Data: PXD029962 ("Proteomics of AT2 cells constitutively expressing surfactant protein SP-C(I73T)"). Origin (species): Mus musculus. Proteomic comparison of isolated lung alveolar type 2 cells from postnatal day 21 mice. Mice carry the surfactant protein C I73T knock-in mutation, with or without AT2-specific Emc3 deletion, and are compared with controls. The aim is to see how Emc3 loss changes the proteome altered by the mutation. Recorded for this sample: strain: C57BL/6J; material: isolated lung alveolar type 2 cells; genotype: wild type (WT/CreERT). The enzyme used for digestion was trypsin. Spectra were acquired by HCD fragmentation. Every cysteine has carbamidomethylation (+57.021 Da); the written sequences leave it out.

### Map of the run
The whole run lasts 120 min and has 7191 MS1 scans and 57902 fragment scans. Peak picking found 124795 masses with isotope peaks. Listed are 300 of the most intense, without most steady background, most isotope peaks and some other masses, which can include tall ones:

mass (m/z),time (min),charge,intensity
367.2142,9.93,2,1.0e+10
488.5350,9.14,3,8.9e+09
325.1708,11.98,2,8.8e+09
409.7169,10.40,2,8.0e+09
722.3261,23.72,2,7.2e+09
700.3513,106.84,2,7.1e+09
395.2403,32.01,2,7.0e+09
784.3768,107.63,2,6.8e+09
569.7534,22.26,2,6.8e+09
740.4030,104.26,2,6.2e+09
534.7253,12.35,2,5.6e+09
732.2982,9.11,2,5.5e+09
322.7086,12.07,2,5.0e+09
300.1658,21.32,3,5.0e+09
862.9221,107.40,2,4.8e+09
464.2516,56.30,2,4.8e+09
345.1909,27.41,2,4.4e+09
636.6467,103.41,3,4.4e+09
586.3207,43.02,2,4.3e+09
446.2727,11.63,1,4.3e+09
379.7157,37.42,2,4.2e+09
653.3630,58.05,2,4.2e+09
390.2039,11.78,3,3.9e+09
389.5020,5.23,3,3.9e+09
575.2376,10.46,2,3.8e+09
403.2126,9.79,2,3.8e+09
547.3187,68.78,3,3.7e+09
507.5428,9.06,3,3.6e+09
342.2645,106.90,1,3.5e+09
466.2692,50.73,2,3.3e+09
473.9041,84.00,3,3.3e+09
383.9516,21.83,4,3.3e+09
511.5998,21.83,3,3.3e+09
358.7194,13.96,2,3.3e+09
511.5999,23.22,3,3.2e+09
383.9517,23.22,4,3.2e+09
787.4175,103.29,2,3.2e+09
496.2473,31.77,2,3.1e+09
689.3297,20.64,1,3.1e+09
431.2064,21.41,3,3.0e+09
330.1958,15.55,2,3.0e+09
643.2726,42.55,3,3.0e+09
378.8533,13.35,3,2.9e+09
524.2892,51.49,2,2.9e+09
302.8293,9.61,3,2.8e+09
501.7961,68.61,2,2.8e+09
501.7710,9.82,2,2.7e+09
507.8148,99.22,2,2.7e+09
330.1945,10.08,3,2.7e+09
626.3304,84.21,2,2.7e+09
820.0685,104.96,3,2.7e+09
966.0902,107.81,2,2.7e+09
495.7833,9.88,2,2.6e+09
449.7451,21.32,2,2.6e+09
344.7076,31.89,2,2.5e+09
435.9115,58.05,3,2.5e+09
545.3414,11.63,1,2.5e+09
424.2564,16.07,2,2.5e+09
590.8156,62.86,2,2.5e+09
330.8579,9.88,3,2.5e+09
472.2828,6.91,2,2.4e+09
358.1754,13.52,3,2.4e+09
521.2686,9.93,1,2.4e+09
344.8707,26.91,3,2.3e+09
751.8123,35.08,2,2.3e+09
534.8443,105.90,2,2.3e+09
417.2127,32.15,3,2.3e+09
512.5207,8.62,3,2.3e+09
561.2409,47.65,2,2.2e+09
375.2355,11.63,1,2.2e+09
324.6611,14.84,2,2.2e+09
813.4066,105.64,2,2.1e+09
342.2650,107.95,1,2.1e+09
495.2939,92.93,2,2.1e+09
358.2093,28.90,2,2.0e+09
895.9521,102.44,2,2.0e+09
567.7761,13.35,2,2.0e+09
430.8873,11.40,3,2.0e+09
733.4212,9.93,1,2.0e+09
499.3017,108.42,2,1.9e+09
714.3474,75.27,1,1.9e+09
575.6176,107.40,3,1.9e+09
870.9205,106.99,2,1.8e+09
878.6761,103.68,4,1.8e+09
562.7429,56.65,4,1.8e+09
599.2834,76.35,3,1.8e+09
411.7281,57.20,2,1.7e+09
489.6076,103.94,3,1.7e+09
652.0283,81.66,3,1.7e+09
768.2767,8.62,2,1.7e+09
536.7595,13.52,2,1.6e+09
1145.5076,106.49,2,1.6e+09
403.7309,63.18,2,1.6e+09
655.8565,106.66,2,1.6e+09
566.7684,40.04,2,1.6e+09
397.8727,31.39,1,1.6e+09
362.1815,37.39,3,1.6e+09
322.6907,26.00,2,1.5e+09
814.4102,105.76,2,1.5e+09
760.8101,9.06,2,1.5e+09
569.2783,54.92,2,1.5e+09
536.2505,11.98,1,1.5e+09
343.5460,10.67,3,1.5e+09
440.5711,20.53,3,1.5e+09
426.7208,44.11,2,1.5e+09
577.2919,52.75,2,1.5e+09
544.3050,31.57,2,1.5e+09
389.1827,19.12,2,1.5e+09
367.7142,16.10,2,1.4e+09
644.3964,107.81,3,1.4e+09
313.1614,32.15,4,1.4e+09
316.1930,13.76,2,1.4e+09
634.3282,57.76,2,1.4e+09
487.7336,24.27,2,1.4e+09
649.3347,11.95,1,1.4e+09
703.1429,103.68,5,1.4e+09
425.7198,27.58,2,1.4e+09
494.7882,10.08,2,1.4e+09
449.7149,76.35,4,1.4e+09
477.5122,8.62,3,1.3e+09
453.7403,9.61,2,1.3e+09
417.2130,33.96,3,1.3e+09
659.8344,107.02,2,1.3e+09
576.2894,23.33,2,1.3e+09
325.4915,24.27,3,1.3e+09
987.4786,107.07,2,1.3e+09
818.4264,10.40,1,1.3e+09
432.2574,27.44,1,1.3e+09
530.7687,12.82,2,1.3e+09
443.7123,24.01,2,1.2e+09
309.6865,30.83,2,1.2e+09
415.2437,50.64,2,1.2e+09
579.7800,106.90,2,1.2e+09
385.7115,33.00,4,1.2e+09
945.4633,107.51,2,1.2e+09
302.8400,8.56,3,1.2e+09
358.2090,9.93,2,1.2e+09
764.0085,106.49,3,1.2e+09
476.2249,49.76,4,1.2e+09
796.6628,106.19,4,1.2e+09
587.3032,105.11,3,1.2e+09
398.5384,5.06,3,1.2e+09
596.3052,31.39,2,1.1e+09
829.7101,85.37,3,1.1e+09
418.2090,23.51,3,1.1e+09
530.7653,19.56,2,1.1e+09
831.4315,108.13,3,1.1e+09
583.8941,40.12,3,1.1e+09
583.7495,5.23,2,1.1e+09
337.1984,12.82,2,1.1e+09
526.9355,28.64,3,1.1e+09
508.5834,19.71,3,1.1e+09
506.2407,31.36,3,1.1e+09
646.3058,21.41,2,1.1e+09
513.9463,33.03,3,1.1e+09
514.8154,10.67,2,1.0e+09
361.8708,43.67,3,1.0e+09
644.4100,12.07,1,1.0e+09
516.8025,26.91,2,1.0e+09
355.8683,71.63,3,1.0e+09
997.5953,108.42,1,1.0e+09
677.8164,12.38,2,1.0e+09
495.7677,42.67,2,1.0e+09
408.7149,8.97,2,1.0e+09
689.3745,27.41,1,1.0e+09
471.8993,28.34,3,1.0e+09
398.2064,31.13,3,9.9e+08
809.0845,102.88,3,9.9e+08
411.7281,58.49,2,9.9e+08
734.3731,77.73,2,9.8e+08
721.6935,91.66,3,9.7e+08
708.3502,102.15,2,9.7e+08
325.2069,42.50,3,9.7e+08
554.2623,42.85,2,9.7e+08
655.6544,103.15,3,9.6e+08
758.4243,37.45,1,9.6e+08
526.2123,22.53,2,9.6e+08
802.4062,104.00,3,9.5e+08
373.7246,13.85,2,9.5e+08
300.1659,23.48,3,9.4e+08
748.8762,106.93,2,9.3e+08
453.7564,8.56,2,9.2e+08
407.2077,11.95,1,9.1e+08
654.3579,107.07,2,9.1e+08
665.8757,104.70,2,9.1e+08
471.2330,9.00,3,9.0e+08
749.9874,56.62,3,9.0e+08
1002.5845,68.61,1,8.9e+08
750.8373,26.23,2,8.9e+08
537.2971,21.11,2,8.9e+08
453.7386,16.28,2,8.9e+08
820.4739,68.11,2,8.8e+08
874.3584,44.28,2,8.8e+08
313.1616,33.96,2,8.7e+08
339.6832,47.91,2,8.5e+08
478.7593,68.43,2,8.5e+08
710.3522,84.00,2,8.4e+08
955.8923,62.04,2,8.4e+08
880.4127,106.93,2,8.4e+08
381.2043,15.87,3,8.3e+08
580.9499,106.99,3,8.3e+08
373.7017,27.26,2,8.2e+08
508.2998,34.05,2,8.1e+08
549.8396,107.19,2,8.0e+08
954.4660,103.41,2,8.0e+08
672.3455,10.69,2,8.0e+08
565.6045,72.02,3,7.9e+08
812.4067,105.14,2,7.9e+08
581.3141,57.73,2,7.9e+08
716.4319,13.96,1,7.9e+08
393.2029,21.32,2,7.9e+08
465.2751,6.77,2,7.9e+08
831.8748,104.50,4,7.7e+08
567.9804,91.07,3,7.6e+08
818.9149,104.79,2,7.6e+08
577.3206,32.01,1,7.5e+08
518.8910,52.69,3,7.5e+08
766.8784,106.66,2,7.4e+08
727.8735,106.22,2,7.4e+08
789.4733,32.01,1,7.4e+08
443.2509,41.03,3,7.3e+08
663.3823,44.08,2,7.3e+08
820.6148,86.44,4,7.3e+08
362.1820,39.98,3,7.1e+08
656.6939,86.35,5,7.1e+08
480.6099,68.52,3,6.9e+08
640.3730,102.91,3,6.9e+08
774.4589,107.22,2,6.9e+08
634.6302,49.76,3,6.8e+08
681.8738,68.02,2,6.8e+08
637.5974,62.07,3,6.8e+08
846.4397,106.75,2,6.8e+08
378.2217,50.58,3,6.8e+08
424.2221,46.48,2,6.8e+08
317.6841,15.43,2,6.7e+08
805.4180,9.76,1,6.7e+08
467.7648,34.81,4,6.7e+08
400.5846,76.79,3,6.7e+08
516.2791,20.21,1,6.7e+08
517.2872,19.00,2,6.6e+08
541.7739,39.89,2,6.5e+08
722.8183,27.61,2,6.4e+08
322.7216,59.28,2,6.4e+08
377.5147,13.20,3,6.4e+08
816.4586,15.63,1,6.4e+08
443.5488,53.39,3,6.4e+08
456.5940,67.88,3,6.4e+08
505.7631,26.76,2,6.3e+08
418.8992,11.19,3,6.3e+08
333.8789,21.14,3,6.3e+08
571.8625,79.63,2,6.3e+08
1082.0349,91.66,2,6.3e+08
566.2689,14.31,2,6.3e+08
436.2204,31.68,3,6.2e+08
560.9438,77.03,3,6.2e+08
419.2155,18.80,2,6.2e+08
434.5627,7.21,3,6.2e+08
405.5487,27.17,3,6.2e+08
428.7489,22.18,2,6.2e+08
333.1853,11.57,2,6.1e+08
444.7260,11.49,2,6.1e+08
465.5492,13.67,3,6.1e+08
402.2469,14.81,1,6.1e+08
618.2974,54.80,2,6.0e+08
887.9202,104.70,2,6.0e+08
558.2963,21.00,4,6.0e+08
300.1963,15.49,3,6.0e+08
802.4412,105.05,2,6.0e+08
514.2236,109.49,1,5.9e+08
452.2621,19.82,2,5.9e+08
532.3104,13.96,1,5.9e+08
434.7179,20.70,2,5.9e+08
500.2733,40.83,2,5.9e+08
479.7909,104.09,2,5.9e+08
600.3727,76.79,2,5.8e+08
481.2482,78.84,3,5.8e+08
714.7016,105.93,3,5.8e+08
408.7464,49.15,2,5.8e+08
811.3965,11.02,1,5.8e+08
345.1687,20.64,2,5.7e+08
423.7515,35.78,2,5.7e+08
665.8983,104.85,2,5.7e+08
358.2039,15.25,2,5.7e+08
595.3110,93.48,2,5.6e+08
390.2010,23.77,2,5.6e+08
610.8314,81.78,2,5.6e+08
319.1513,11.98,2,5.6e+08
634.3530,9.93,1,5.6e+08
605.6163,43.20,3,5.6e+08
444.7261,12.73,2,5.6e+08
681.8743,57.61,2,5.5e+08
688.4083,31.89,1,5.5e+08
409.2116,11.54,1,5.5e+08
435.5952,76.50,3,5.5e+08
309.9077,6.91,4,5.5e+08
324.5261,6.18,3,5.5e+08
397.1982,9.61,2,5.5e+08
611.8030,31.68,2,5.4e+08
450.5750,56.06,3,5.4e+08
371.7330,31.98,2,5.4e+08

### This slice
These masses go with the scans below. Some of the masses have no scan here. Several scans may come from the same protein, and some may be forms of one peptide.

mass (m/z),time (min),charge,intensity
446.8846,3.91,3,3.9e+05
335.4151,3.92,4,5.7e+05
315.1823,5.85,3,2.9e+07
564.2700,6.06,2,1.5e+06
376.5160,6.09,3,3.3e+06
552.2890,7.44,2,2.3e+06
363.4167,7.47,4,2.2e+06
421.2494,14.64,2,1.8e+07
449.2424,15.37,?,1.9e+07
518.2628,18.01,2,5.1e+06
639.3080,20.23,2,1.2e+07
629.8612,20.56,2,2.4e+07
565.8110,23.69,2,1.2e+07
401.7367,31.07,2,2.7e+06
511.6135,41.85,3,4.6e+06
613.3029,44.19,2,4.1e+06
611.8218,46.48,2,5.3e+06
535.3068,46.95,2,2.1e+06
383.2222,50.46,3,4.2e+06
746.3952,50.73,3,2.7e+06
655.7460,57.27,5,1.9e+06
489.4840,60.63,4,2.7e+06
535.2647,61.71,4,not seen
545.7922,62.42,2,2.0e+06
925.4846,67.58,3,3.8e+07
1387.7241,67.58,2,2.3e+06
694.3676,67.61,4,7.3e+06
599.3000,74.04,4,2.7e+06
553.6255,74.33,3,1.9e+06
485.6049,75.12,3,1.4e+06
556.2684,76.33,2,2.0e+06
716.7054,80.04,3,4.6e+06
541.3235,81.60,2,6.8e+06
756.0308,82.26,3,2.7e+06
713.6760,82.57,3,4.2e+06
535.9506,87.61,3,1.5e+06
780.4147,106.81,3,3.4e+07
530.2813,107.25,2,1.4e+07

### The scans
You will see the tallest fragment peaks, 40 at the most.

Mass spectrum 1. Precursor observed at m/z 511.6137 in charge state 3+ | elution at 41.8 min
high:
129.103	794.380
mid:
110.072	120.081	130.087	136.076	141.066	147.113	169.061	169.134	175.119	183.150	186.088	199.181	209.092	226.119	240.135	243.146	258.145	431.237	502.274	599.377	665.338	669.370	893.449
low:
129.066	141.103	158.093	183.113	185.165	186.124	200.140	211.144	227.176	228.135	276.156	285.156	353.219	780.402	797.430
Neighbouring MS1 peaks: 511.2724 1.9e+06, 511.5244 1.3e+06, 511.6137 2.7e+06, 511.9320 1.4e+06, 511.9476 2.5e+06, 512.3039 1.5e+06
Annotation:
* 136.076 = immonium Y
* 158.093 = a2
* 169.061 = b2-NH3
* 175.119 = y1
* 186.088 = b2
* 285.156 = b3
* 431.237 = y3
* 502.274 = y4
* 665.338 = y5
* 794.380 = y6
* 893.449 = y7
Putative peptide: ANVLNKVEYAQQR
ID confidence: almost certain, 99%
Other contenders: n/a

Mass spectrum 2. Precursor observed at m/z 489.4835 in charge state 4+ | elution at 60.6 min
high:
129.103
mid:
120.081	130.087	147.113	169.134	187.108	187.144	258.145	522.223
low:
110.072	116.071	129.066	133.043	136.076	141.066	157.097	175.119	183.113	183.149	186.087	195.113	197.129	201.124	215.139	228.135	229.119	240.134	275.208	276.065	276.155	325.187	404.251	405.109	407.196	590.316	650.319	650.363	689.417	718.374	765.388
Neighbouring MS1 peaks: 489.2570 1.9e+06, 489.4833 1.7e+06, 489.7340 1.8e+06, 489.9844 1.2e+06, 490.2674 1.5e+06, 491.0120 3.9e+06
Annotation:
* 120.081 = immonium F
* 129.066 = internal GA
* 129.103 = a2
* 130.087 = y1-NH3
* 147.113 = y1
* 157.097 = b2
* 186.087 = internal GGA
* 201.124 = internal LD-CO
* 229.119 = internal LD
* 258.145 = y2-H2O
* 276.155 = y2
* 407.196 = y3
* 522.223 = y4
* 650.319 = y5
Putative peptide: VGGAEGTKLDDDFKDMEK
ID confidence: highly likely, 90%
Other contenders: n/a

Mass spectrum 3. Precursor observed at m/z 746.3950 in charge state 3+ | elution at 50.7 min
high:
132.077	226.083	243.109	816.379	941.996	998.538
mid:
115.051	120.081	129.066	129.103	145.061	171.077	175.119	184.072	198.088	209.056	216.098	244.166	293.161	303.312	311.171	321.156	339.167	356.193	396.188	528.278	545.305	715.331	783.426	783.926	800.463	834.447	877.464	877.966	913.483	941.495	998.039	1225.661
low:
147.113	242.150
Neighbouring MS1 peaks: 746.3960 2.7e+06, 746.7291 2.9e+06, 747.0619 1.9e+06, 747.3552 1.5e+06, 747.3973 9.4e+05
Annotation:
* 129.066 = internal GA
* 175.119 = y1
* 198.088 = internal GAS-H2O
* 216.098 = internal GAS
* 226.083 = b2-NH3
* 242.150 = internal QL
* 243.109 = b2
* 339.167 = b3-NH3
* 356.193 = b3
* 396.188 = b4-NH3
* 528.278 = y5-NH3
* 545.305 = y5
* 783.426 = y15^2+
* 783.926 = y15^2+ iso1
* 800.463 = y8
* 877.464 = y17^2+
* 877.966 = y17^2+ iso1
* 941.495 = y19^2+
* 941.996 = y19^2+ iso1
* 998.039 = y20^2+
* 998.538 = y20^2+ iso1
* 1225.661 = y12
Putative peptide: NQLGASTPSRPQAEAALPTTAR
ID confidence: highly likely, 90%
Other contenders: n/a

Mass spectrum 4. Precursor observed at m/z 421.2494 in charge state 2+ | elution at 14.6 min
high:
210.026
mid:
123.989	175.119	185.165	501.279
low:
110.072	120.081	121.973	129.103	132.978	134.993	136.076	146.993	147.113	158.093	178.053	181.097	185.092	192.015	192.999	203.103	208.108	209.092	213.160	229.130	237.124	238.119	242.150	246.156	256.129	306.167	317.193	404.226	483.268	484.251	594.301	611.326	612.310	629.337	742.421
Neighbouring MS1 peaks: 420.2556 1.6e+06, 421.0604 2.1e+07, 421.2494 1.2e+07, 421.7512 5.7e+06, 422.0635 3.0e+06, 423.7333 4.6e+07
Annotation:
* 158.093 = y1-NH3
* 175.119 = y1
* 185.165 = a2
* 213.160 = b2
* 229.130 = y2-NH3
* 238.119 = internal PSA-H2O
* 246.156 = y2
* 256.129 = internal PSA
* 306.167 = y6-H2O^2+
* 317.193 = y3
* 404.226 = y4
* 483.268 = y5-H2O
* 484.251 = y5-NH3
* 501.279 = y5
* 611.326 = y6-H2O
* 612.310 = y6-NH3
* 629.337 = y6
* 742.421 = y7
Putative peptide: VLQPSAAR
ID confidence: almost certain, 99%
Other contenders: n/a

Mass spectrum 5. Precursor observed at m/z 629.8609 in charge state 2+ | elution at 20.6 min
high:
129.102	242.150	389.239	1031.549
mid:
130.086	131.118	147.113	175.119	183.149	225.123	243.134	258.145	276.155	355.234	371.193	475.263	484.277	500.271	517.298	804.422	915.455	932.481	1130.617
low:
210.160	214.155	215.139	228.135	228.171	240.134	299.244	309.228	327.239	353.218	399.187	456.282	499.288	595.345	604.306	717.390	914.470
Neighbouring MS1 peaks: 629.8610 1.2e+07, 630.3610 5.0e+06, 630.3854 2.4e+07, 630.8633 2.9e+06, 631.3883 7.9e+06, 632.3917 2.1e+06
Annotation:
* 175.119 = y1
* 210.160 = b2-H2O
* 228.171 = b2
* 299.244 = a3
* 309.228 = b3-H2O
* 327.239 = b3
* 371.193 = internal LEQ
* 475.263 = y4
* 604.306 = y5
* 717.390 = y6
* 804.422 = y7
* 914.470 = y8-H2O
* 915.455 = y8-NH3
* 932.481 = y8
* 1031.549 = y9
* 1130.617 = y10
Putative peptide: KVVQSLEQTAR
ID confidence: almost certain, 99%
Other contenders: n/a

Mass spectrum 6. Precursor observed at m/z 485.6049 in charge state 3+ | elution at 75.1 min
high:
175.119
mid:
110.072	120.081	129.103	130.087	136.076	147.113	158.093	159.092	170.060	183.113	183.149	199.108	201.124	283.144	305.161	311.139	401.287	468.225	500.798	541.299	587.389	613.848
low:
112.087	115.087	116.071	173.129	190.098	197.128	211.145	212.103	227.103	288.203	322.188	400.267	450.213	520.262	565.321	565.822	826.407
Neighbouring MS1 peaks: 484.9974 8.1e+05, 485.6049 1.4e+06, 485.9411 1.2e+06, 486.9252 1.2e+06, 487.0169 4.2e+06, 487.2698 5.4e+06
Annotation:
* 112.087 = immonium R-NH3
* 158.093 = y1-NH3
* 175.119 = y1
* 201.124 = a2
* 288.203 = y2
* 401.287 = y3
* 500.798 = y8^2+
* 565.321 = y9^2+
* 565.822 = y9^2+ iso1
* 613.848 = y10^2+
Putative peptide: EVPESLRQDLLR
ID confidence: almost certain, 99%
Other contenders: n/a

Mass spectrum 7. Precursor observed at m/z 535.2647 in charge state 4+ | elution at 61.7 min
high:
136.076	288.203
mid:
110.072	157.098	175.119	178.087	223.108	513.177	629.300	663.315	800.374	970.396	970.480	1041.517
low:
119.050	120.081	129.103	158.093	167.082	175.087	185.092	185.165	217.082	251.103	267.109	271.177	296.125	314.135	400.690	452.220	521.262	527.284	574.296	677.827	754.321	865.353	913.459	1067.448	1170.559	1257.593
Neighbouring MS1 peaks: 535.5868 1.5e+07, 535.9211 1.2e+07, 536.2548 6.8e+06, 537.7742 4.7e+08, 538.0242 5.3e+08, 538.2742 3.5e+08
Annotation:
* 120.081 = immonium F
* 158.093 = y1-NH3
* 175.119 = y1
* 267.109 = y4-H2O^2+
* 521.262 = y8^2+
* 1041.517 = y8
* 1170.559 = y9
Putative peptide: NPEVPVNFAEFSKKCSER
ID confidence: about even, 60%
Other contenders: other (about even, 40%)
Looks chimeric with: YSPSEAGLHEMDIR, charge 3, m/z 535.59; its peaks: b2 251.103, y2 288.203, y5 663.315, y6 800.374, y7 913.459, y8 970.480, y11 1257.593

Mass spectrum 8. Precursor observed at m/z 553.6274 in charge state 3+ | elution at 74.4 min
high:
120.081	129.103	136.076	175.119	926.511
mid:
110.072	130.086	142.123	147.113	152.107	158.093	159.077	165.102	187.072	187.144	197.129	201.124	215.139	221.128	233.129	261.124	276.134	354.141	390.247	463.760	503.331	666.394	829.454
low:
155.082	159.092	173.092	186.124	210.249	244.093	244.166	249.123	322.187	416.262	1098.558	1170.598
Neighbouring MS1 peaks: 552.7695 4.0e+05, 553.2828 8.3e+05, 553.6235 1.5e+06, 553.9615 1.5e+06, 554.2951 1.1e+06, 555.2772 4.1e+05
Annotation:
* 120.081 = immonium F
* 136.076 = immonium Y
* 158.093 = y1-NH3
* 175.119 = y1
* 187.144 = a2
* 197.129 = b2-H2O
* 201.124 = internal IS
* 215.139 = b2
* 221.128 = internal TF-CO
* 233.129 = internal PY-CO
* 244.093 = internal AGD
* 249.123 = internal TF
* 261.124 = internal PY
* 276.134 = internal FQ
* 390.247 = y3
* 463.760 = y7^2+
* 503.331 = y4
* 666.394 = y5
* 829.454 = y6
* 926.511 = y7
* 1098.558 = y9
Putative peptide: LTFQAGDPYYISKR
ID confidence: almost certain, 99%
Other contenders: n/a

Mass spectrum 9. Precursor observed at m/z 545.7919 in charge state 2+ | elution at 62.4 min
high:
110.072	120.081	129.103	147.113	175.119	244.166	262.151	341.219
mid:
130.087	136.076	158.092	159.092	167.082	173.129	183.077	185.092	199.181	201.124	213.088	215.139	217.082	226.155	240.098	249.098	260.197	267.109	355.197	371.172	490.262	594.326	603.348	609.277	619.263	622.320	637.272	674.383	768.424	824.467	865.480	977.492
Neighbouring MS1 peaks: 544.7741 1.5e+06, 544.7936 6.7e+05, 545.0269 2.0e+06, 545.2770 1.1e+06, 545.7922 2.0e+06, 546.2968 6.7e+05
Annotation:
* 158.092 = y1-NH3
* 173.129 = a2
* 175.119 = y1
* 201.124 = b2
* 262.151 = y2
* 490.262 = y4
* 603.348 = y5
* 674.383 = y6
* 977.492 = y9
Putative peptide: LSTDAILDSR
ID confidence: almost certain, 99%
Other contenders: n/a

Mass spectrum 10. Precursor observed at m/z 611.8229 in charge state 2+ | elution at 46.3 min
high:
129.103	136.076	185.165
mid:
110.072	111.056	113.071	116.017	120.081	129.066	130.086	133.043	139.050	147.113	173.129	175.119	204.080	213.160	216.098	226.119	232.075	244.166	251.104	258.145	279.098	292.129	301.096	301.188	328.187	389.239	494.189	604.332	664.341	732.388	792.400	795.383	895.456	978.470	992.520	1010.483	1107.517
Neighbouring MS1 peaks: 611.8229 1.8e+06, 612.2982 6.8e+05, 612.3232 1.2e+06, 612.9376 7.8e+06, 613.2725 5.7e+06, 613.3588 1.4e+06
Annotation:
* 129.103 = y1-H2O
* 130.086 = y1-NH3
* 136.076 = immonium Y
* 147.113 = y1
* 185.165 = a2
* 213.160 = b2
* 258.145 = y2-H2O
* 328.187 = b3
* 389.239 = y3
* 494.189 = internal DYQS
* 604.332 = y5
* 732.388 = y6
* 895.456 = y7
* 1010.483 = y8
Putative peptide: LVDYQSQLEK
ID confidence: almost certain, 99%
Other contenders: n/a

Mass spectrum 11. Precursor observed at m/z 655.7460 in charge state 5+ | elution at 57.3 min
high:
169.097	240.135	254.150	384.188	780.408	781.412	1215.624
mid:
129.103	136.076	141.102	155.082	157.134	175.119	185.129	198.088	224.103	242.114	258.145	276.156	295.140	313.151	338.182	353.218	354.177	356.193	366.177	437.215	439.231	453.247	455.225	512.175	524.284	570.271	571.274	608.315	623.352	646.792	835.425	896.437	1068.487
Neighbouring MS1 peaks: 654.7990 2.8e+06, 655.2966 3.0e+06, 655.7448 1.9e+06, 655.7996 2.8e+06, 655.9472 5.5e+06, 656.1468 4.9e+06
Annotation:
* 129.103 = y1-H2O
* 157.134 = a2
* 185.129 = b2
* 224.103 = internal PGS-H2O
* 240.135 = internal AAP
* 242.114 = internal PGS
* 254.150 = b3-H2O
* 258.145 = y2-H2O
* 276.156 = y2
* 313.151 = internal APGS
* 353.218 = b4-H2O
* 354.177 = internal PAGGA
* 384.188 = internal PGSAA
* 453.247 = internal PAGGAV
* 455.225 = internal PAAGSA
* 608.315 = y11^2+
* 835.425 = y17^2+
* 1215.624 = y11
Putative peptide: LASVPAGGAVAVSAAPGSAAPAAGSAPAAAEEKKDEK
ID confidence: about even, 60%
Other contenders: other (about even, 40%)

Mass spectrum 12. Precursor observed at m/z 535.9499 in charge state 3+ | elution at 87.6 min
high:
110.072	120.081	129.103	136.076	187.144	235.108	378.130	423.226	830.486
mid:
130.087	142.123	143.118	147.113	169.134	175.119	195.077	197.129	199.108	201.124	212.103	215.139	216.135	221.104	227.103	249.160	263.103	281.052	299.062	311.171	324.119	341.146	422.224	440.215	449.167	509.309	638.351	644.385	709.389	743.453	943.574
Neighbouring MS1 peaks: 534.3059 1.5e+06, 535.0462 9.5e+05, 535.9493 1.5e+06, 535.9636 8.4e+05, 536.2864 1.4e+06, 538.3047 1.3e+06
Annotation:
* 120.081 = immonium F
* 129.103 = y1-H2O
* 130.087 = y1-NH3
* 147.113 = y1
* 195.077 = b2-NH3
* 212.103 = b2
* 311.171 = internal PVN
* 324.119 = b3-NH3
* 341.146 = b3
* 423.226 = internal PEVP
* 440.215 = b4
* 509.309 = y4
* 638.351 = y5
* 709.389 = y6
Putative peptide: NPEVPVNFAEFSKK
ID confidence: almost certain, 99%
Other contenders: n/a

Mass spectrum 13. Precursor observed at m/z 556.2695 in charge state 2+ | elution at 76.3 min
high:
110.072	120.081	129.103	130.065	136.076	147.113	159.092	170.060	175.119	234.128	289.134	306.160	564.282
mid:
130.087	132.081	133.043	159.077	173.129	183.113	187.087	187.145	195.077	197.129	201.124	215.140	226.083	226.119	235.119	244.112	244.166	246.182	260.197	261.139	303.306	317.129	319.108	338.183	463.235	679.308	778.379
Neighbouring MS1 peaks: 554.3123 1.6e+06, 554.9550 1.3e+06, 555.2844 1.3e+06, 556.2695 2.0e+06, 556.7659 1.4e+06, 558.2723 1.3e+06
Annotation:
* 120.081 = immonium F
* 129.103 = y1-H2O
* 130.087 = y1-NH3
* 133.043 = immonium C(cam)
* 147.113 = y1
* 159.092 = immonium W
* 246.182 = y2
* 306.160 = a2
* 317.129 = internal GCV
* 319.108 = internal TGC
* 463.235 = y4
* 564.282 = y5
* 679.308 = y6
* 778.379 = y7
Putative peptide: WFVDTGCVK
ID confidence: almost certain, 99%
Other contenders: n/a

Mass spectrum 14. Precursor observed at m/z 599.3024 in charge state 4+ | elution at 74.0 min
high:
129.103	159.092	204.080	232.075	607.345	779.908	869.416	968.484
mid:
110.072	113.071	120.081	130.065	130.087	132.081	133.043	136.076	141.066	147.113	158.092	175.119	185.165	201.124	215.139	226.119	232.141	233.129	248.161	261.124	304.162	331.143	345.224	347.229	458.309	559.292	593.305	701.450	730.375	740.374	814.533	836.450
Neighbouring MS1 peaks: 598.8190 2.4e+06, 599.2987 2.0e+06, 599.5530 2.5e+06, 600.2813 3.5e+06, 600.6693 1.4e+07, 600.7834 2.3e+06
Annotation:
* 129.103 = y1-H2O
* 130.087 = y1-NH3
* 136.076 = immonium Y
* 147.113 = y1
* 159.092 = immonium W
* 248.161 = y2
* 347.229 = y3
* 559.292 = b5
* 607.345 = y5
Putative peptide: KLGEMWNNLSDNEKQPYVTK
ID confidence: highly likely, 90%
Other contenders: n/a

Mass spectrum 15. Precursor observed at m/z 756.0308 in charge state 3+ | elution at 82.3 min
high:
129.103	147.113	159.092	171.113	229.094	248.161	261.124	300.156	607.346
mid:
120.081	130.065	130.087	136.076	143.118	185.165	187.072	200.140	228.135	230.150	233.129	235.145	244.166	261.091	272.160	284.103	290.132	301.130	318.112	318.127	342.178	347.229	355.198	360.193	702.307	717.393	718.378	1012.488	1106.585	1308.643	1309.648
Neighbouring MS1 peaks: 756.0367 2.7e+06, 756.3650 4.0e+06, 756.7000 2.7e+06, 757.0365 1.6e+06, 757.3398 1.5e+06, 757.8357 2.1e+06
Relative to scan 14, the neutral mass is about 128.11 Da lighter. Shared peaks include scan 14's y1, y2, y3 and y5.
Annotation:
* 129.103 = y1-H2O
* 130.087 = y1-NH3
* 136.076 = immonium Y
* 143.118 = a2
* 147.113 = y1
* 159.092 = immonium W
* 171.113 = b2
* 187.072 = internal GE
* 200.140 = internal NL-CO
* 228.135 = internal NL
* 229.094 = internal NN
* 230.150 = y2-H2O
* 233.129 = internal PY-CO
* 248.161 = y2
* 261.091 = internal EM
* 261.124 = internal PY
* 272.160 = a3
* 290.132 = internal MW-CO
* 300.156 = b3
* 301.130 = internal WN
* 318.112 = internal GEM
* 318.127 = internal MW
* 342.178 = internal NNL
* 347.229 = y3
* 360.193 = internal PYV
* 607.346 = y5
* 717.393 = y6-H2O
* 718.378 = y6-NH3
* 1106.585 = y9
* 1308.643 = y11
* 1309.648 = y11 iso1
Putative peptide: LGEMWNNLSDNEKQPYVTK
ID confidence: highly likely, 90%
Other contenders: n/a

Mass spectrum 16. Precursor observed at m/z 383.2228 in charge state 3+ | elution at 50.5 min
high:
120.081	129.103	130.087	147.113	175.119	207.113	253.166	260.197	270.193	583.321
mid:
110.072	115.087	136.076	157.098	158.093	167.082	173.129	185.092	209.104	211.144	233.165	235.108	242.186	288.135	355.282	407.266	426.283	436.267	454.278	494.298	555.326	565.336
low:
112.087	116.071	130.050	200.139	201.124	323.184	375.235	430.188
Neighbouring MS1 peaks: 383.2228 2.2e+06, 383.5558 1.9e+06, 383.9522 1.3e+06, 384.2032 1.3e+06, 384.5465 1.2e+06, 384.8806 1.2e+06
Annotation:
* 112.087 = immonium R-NH3
* 120.081 = immonium F
* 129.103 = y1-H2O
* 130.087 = y1-NH3
* 147.113 = y1
* 157.098 = internal PS-CO
* 167.082 = internal PS-H2O
* 175.119 = b3-H2O^2+
* 185.092 = internal PS
* 207.113 = internal SF-CO
* 235.108 = internal SF
* 242.186 = y2-H2O
* 253.166 = b2-NH3
* 260.197 = y2
* 270.193 = b2
* 407.266 = y3
* 426.283 = a4
* 436.267 = b4-H2O
* 454.278 = b4
* 494.298 = y4
* 555.326 = a5
* 565.336 = y5
* 583.321 = b5
Putative peptide: LRPSEASFLK
ID confidence: almost certain, 99%
Other contenders: n/a

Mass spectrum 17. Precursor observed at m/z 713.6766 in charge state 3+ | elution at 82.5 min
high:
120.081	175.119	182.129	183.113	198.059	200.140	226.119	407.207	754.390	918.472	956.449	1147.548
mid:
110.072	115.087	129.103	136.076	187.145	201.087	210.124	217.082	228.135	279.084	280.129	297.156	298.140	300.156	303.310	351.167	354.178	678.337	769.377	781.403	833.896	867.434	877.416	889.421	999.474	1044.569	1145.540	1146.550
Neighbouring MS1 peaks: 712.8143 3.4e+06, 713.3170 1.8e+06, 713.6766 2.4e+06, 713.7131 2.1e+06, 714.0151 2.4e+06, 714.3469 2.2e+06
Annotation:
* 175.119 = y1
* 200.140 = a2
* 210.124 = b2-H2O
* 228.135 = b2
* 297.156 = b3-H2O
* 298.140 = b3-NH3
* 407.207 = y3
* 678.337 = y5
* 769.377 = y13^2+
* 833.896 = y14^2+
* 877.416 = y15^2+
* 889.421 = y7-NH3
* 956.449 = y17^2+
* 1146.550 = y10-NH3
Putative peptide: QVSASELCTSGILDRDTMR
ID confidence: highly likely, 90%
Other contenders: n/a

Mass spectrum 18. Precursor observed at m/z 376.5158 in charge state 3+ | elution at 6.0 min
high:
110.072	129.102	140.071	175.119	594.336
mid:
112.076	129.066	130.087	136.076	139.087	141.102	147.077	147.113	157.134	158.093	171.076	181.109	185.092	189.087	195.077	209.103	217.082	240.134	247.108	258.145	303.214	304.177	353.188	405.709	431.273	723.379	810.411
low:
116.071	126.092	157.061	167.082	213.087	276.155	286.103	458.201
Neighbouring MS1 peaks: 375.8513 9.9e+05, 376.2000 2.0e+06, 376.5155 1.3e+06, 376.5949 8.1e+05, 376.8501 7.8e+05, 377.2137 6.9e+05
Annotation:
* 136.076 = immonium Y
* 158.093 = y1-NH3
* 175.119 = y1
* 213.087 = b2-H2O
* 303.214 = y2
* 353.188 = y5-H2O^2+
* 405.709 = y6^2+
* 431.273 = y3
* 594.336 = y4
* 723.379 = y5
* 810.411 = y6
Putative peptide: ETSSEYQKR
ID confidence: almost certain, 99%
Other contenders: n/a

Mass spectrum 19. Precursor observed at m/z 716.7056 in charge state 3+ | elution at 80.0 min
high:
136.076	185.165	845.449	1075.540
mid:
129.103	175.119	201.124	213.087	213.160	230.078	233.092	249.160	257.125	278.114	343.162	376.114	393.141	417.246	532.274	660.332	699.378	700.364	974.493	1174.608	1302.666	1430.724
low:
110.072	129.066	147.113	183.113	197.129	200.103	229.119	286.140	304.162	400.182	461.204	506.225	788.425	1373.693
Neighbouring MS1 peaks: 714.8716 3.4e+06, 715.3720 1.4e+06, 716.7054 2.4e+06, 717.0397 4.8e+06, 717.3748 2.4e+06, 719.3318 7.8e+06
Annotation:
* 129.066 = internal GA
* 136.076 = immonium Y
* 175.119 = y1
* 183.113 = internal VT-H2O
* 185.165 = a2
* 200.103 = internal AQ
* 201.124 = internal VT
* 213.160 = b2
* 229.119 = internal DL
* 230.078 = internal ND
* 257.125 = internal GAQ
* 278.114 = internal YN
* 286.140 = internal DLG
* 304.162 = y2
* 343.162 = internal NDL
* 393.141 = internal YND
* 400.182 = internal NDLG
* 417.246 = y3
* 506.225 = internal LYND
* 532.274 = y4
* 660.332 = y5
* 700.364 = b6-H2O
* 788.425 = y6
* 845.449 = y7
* 974.493 = b9
* 1075.540 = y9
* 1174.608 = b11
* 1302.666 = y11
* 1373.693 = y12
* 1430.724 = y13
Putative peptide: VLYNDLGAQVTEGKQDLER
ID confidence: almost certain, 99%
Other contenders: n/a

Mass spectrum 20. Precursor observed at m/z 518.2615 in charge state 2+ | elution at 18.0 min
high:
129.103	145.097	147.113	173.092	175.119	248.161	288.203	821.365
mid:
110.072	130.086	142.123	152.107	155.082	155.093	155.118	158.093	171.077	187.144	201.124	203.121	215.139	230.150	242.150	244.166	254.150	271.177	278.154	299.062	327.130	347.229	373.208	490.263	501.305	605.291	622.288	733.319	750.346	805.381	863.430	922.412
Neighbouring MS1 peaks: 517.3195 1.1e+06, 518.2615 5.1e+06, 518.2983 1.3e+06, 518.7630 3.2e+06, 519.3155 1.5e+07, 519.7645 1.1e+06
Annotation:
* 129.103 = y1-H2O
* 130.086 = y1-NH3
* 145.097 = a2
* 147.113 = y1
* 155.082 = b2-H2O
* 173.092 = b2
* 278.154 = y2
* 622.288 = y5
* 733.319 = y6-NH3
* 750.346 = y6
* 863.430 = y7
Putative peptide: TAIQNTEMK
ID confidence: almost certain, 99%
Other contenders: n/a

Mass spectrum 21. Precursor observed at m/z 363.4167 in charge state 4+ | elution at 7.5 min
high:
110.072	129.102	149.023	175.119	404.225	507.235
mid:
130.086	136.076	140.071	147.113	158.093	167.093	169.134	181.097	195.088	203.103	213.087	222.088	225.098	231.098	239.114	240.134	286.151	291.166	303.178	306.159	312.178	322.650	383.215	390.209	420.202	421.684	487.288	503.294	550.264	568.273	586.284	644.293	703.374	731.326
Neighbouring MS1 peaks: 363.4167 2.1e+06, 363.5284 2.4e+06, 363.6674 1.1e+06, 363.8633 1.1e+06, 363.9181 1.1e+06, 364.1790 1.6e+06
Annotation:
* 110.072 = immonium H
* 158.093 = y1-NH3
* 175.119 = y1
* 181.097 = b3^2+
* 306.159 = y2
* 322.650 = y5^2+
* 420.202 = y3
* 421.684 = y7-H2O^2+
* 507.235 = y4
* 644.293 = y5
* 731.326 = y6
Putative peptide: MKTETESHSNMR
ID confidence: almost certain, 99%
Other contenders: n/a

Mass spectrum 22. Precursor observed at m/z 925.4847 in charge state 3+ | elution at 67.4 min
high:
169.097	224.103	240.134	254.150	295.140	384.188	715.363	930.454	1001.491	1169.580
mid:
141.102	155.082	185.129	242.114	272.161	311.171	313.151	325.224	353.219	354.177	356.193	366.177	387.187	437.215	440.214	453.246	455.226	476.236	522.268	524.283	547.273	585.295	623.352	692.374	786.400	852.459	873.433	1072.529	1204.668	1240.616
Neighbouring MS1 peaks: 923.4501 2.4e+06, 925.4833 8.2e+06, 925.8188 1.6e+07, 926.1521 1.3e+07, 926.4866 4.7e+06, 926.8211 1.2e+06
Annotation:
* 141.102 = internal PA-CO
* 155.082 = internal PG
* 169.097 = internal PA
* 185.129 = b2
* 224.103 = internal PGS-H2O
* 240.134 = internal AAP
* 242.114 = internal PGS
* 254.150 = b3-H2O
* 272.161 = b3
* 311.171 = internal AAPA
* 313.151 = internal APGS
* 353.219 = b4-H2O
* 354.177 = internal PAGGA
* 384.188 = internal PGSAA
* 387.187 = y3-H2O
* 440.214 = internal PAAAE
* 453.246 = internal PAGGAV
* 455.226 = internal PAAGSA
* 476.236 = y4
* 547.273 = y5
* 585.295 = y13^2+
* 715.363 = y7
* 786.400 = y8
* 873.433 = y9
* 930.454 = y10
* 1001.491 = y11
* 1072.529 = y12
* 1169.580 = y13
* 1204.668 = b15-H2O
* 1240.616 = y14
Putative peptide: LASVPAGGAVAVSAAPGSAAPAAGSAPAAAEEK
ID confidence: highly likely, 90%
Other contenders: n/a

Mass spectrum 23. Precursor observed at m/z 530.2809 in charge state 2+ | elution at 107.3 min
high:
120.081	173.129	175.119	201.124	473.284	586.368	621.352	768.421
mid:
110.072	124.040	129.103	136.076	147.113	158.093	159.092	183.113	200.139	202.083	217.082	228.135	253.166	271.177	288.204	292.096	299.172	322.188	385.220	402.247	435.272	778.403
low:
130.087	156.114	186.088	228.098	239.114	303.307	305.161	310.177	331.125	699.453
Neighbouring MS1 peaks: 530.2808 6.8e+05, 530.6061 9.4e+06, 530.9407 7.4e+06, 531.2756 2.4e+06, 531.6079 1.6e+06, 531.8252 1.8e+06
Annotation:
* 158.093 = y1-NH3
* 175.119 = y1
* 271.177 = y2-NH3
* 288.204 = y2
* 299.172 = internal LAN
* 385.220 = y3-NH3
* 402.247 = y3
* 473.284 = y4
* 586.368 = y5
* 699.453 = y6
Putative peptide: MDNILANLR
ID confidence: highly likely, 90%
Other contenders: n/a

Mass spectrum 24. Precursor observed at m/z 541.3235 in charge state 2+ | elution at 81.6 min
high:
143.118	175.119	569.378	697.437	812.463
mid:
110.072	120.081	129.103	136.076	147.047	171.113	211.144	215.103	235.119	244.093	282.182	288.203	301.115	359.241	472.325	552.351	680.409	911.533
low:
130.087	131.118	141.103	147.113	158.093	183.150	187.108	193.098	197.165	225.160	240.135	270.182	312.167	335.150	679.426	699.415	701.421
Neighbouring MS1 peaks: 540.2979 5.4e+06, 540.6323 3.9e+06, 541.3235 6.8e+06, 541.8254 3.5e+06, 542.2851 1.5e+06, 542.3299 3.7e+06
Annotation:
* 143.118 = a2
* 158.093 = y1-NH3
* 171.113 = b2
* 175.119 = y1
* 183.150 = internal PL-CO
* 187.108 = internal VD-CO
* 211.144 = internal PL
* 215.103 = internal VD
* 244.093 = internal DQ
* 270.182 = b3
* 282.182 = internal PLA
* 288.203 = y2
* 359.241 = y3
* 472.325 = y4
* 552.351 = y5-NH3
* 569.378 = y5
* 680.409 = y6-NH3
* 697.437 = y6
* 812.463 = y7
* 911.533 = y8
Putative peptide: GLVDQPLALR
ID confidence: almost certain, 99%
Other contenders: n/a

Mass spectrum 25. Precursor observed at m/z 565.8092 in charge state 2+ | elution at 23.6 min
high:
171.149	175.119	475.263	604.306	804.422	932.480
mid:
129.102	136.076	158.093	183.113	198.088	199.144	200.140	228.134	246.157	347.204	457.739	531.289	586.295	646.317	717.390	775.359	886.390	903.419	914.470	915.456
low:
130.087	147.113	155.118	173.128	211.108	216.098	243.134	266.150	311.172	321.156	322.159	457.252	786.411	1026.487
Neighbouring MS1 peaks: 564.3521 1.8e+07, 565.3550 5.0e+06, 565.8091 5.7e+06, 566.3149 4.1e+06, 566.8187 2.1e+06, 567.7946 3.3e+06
Compared with scan 5, this peptide measures about 128.10 Da lighter. Shared peaks include scan 5's y1, y4, y5, y6, y7 and y8.
Annotation:
* 158.093 = y1-NH3
* 171.149 = a2
* 175.119 = y1
* 198.088 = internal QS-H2O
* 199.144 = b2
* 200.140 = internal VQ-CO
* 216.098 = internal QS
* 228.134 = internal VQ
* 243.134 = internal LE
* 246.157 = y2
* 347.204 = y3
* 457.252 = y4-H2O
* 457.739 = y8-H2O^2+
* 475.263 = y4
* 586.295 = y5-H2O
* 604.306 = y5
* 717.390 = y6
* 786.411 = y7-H2O
* 804.422 = y7
* 914.470 = y8-H2O
* 915.456 = y8-NH3
* 932.480 = y8
Putative peptide: VVQSLEQTAR
ID confidence: highly likely, 90%
Other contenders: n/a

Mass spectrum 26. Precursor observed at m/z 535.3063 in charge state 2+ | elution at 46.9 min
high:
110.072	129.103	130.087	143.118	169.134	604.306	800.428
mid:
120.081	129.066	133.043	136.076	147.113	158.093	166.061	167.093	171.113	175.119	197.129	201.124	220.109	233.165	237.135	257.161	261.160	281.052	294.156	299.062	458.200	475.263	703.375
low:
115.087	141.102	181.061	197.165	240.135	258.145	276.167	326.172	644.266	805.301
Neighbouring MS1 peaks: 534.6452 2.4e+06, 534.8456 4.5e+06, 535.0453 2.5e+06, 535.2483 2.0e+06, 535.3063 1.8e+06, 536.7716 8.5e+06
Annotation:
* 143.118 = a2
* 158.093 = y1-NH3
* 171.113 = b2
* 175.119 = y1
* 276.167 = y2
* 326.172 = internal PVE
* 475.263 = y4
* 604.306 = y5
* 703.375 = y6
* 800.428 = y7
Putative peptide: GLVPVEQATR
ID confidence: almost certain, 99%
Other contenders: n/a

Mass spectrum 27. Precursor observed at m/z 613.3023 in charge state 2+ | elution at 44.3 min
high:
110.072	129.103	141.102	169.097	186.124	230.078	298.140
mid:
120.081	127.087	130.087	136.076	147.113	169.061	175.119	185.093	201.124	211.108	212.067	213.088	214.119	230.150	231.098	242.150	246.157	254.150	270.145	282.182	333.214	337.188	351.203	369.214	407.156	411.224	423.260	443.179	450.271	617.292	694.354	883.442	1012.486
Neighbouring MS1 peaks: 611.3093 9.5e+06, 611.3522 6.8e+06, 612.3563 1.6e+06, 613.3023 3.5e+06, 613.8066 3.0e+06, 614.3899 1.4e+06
Annotation:
* 129.103 = y1-H2O
* 130.087 = y1-NH3
* 136.076 = immonium Y
* 147.113 = y1
* 186.124 = a2
* 214.119 = b2
* 423.260 = y3
* 883.442 = y7
* 1012.486 = y8
Putative peptide: NVEETTEYLK
ID confidence: highly likely, 90%
Other contenders: n/a

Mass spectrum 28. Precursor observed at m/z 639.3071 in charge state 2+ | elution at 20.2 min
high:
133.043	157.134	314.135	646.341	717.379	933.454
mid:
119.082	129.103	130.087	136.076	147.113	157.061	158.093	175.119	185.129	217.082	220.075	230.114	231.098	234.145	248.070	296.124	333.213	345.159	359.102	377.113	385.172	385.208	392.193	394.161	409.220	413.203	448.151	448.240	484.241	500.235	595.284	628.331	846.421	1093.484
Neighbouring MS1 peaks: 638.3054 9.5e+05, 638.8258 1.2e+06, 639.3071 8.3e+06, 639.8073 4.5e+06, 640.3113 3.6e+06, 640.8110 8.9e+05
Annotation:
* 129.103 = y1-H2O
* 130.087 = y1-NH3
* 133.043 = immonium C(cam)
* 147.113 = y1
* 157.134 = a2
* 185.129 = b2
* 217.082 = internal SE
* 220.075 = internal CS-CO
* 234.145 = y2
* 248.070 = internal CS
* 296.124 = internal PTD-H2O
* 314.135 = internal PTD
* 333.213 = y3
* 345.159 = b3
* 359.102 = internal CSE-H2O
* 377.113 = internal CSE
* 385.172 = internal SEAP
* 413.203 = internal PTDV
* 448.151 = internal ACSE
* 448.240 = y4
* 500.235 = internal PTDVS
* 628.331 = y6-H2O
* 646.341 = y6
* 717.379 = y7
* 846.421 = y8
* 933.454 = y9
* 1093.484 = y10
Putative peptide: LACSEAPTDVSK
ID confidence: almost certain, 99%
Other contenders: n/a

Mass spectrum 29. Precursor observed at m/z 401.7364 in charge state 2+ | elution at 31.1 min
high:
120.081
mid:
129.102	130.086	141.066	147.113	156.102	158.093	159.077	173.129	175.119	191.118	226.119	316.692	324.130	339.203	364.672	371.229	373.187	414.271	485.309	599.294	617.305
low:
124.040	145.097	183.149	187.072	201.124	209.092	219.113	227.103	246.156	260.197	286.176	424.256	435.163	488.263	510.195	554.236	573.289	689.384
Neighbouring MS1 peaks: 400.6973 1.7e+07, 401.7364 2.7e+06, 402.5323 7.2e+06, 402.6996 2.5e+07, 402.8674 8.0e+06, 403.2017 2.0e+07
Annotation:
* 129.102 = y1-H2O
* 130.086 = y1-NH3
* 147.113 = y1
* 173.129 = a2
* 201.124 = b2
* 689.384 = y7
Putative peptide: LSVEGAVK
ID confidence: highly likely, 90%
Other contenders: n/a

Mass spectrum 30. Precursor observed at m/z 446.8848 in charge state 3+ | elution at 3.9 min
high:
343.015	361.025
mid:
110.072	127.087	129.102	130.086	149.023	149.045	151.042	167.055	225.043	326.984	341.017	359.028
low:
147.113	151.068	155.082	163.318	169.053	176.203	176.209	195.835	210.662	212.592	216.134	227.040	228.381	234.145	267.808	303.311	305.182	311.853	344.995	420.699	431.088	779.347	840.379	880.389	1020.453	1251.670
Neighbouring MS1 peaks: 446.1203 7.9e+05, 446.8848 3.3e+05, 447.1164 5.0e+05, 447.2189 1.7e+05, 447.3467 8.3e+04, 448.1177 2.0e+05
Annotation:
* 110.072 = immonium H
* 127.087 = a2
* 129.102 = y1-H2O
* 130.086 = y1-NH3
* 147.113 = y1
* 155.082 = b2
* 216.134 = y2-H2O
* 234.145 = y2
* 305.182 = y3
* 420.699 = y8^2+
* 840.379 = y8
Putative peptide: GPTSRPEHGDASK
ID confidence: highly likely, 90%
Other contenders: n/a

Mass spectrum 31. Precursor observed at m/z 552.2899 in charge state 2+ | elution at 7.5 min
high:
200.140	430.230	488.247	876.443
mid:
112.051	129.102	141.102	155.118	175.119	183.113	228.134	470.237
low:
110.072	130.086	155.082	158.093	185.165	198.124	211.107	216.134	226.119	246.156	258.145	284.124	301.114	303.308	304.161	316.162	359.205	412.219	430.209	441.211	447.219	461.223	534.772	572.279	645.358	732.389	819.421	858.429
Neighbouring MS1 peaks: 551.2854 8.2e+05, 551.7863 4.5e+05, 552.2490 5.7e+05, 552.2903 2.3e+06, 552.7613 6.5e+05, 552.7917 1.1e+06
Annotation:
* 129.102 = y1-H2O
* 130.086 = y1-NH3
* 155.082 = internal PG
* 198.124 = internal SK-H2O
* 200.140 = a2
* 211.107 = b2-NH3
* 216.134 = internal SK
* 228.134 = b2
* 258.145 = y2-H2O
* 284.124 = internal PGE
* 412.219 = y4-H2O
* 430.209 = y9-NH3^2+
* 430.230 = y4
* 441.211 = b5-H2O
* 645.358 = y6
* 732.389 = y7
* 819.421 = y8
* 858.429 = y9-H2O
* 876.443 = y9
Putative peptide: NIGSSSKPGEK
ID confidence: almost certain, 99%
Other contenders: n/a

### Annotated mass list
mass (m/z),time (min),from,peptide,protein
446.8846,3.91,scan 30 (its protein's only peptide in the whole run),GPTSRPEHGDASK,Hs1bp3 (rests on one peptide)
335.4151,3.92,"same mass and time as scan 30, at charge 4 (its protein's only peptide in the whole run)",GPTSRPEHGDASK,Hs1bp3 (rests on one peptide)
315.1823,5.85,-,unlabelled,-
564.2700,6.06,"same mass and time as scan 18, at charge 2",ETSSEYQKR,Hnmt
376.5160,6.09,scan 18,ETSSEYQKR,Hnmt
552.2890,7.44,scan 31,NIGSSSKPGEK,Cast
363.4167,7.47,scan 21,MKTETESHSNMR,Pcm1
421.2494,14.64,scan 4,VLQPSAAR,Mvp
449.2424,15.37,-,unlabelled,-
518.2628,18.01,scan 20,TAIQNTEMK,Utrn
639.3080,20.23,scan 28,LACSEAPTDVSK,Tnks1bp1
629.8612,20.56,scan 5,KVVQSLEQTAR,Tsn
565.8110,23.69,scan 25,VVQSLEQTAR,Tsn
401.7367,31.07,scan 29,LSVEGAVK,Eppk1
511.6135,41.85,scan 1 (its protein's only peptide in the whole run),ANVLNKVEYAQQR,Tmem9b (rests on one peptide)
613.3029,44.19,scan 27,NVEETTEYLK,Utrn
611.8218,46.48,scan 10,LVDYQSQLEK,Utrn
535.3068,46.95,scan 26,GLVPVEQATR,Eppk1
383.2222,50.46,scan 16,LRPSEASFLK,Utrn
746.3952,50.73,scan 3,NQLGASTPSRPQAEAALPTTAR,Eppk1
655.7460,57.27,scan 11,LASVPAGGAVAVSAAPGSAAPAAGSAPAAAEEKKDEK (uncertain),"Rplp2, if the peptide is right"
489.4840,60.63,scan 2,VGGAEGTKLDDDFKDMEK,Sh3gl1
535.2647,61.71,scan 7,NPEVPVNFAEFSKKCSER (uncertain),"Hmgb3, if the peptide is right"
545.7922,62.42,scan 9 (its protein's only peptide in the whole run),LSTDAILDSR,Map3k4 (rests on one peptide)
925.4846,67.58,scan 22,LASVPAGGAVAVSAAPGSAAPAAGSAPAAAEEK,Rplp2
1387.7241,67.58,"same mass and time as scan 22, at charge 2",LASVPAGGAVAVSAAPGSAAPAAGSAPAAAEEK,Rplp2
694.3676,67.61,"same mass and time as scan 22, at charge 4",LASVPAGGAVAVSAAPGSAAPAAGSAPAAAEEK,Rplp2
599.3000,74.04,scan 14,KLGEMWNNLSDNEKQPYVTK,Hmgb3
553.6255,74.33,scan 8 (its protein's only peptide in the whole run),LTFQAGDPYYISKR,Dnmt3a (rests on one peptide)
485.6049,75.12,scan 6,EVPESLRQDLLR,Eppk1
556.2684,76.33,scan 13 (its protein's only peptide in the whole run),WFVDTGCVK,Arhgef38 (rests on one peptide)
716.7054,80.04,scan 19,VLYNDLGAQVTEGKQDLER,Utrn
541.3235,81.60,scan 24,GLVDQPLALR,Eppk1
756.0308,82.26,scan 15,LGEMWNNLSDNEKQPYVTK,Hmgb3
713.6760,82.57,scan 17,QVSASELCTSGILDRDTMR,Eppk1
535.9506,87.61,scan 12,NPEVPVNFAEFSKK,Hmgb3
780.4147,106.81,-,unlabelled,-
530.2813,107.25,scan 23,MDNILANLR,Hadha

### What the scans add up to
- Scans 3, 6, 17, 24, 26 and 29: 6 peptides of Epiplakin (Eppk1, Q8R0W0). These scans cover residues 27-48, 391-400, 1037-1046, 1306-1313, 2470-2481 and 2703-2721 of its 6548 residues.
- Scans 5 and 25: 2 peptides of Translin (Tsn, Q62348). These scans cover residues 26-36 of its 228 residues.
- Scans 10, 16, 19, 20 and 27: 5 peptides of Utrophin (Utrn, E9Q6R7). These scans cover residues 708-716, 1099-1108, 1523-1541, 2046-2055 and 2410-2419 of its 3430 residues.
- Scans 12, 14 and 15: 3 peptides of High mobility group protein B3 (Hmgb3, O54879). These scans cover residues 31-44 and 126-145 of its 200 residues. Scan 7 may belong here too.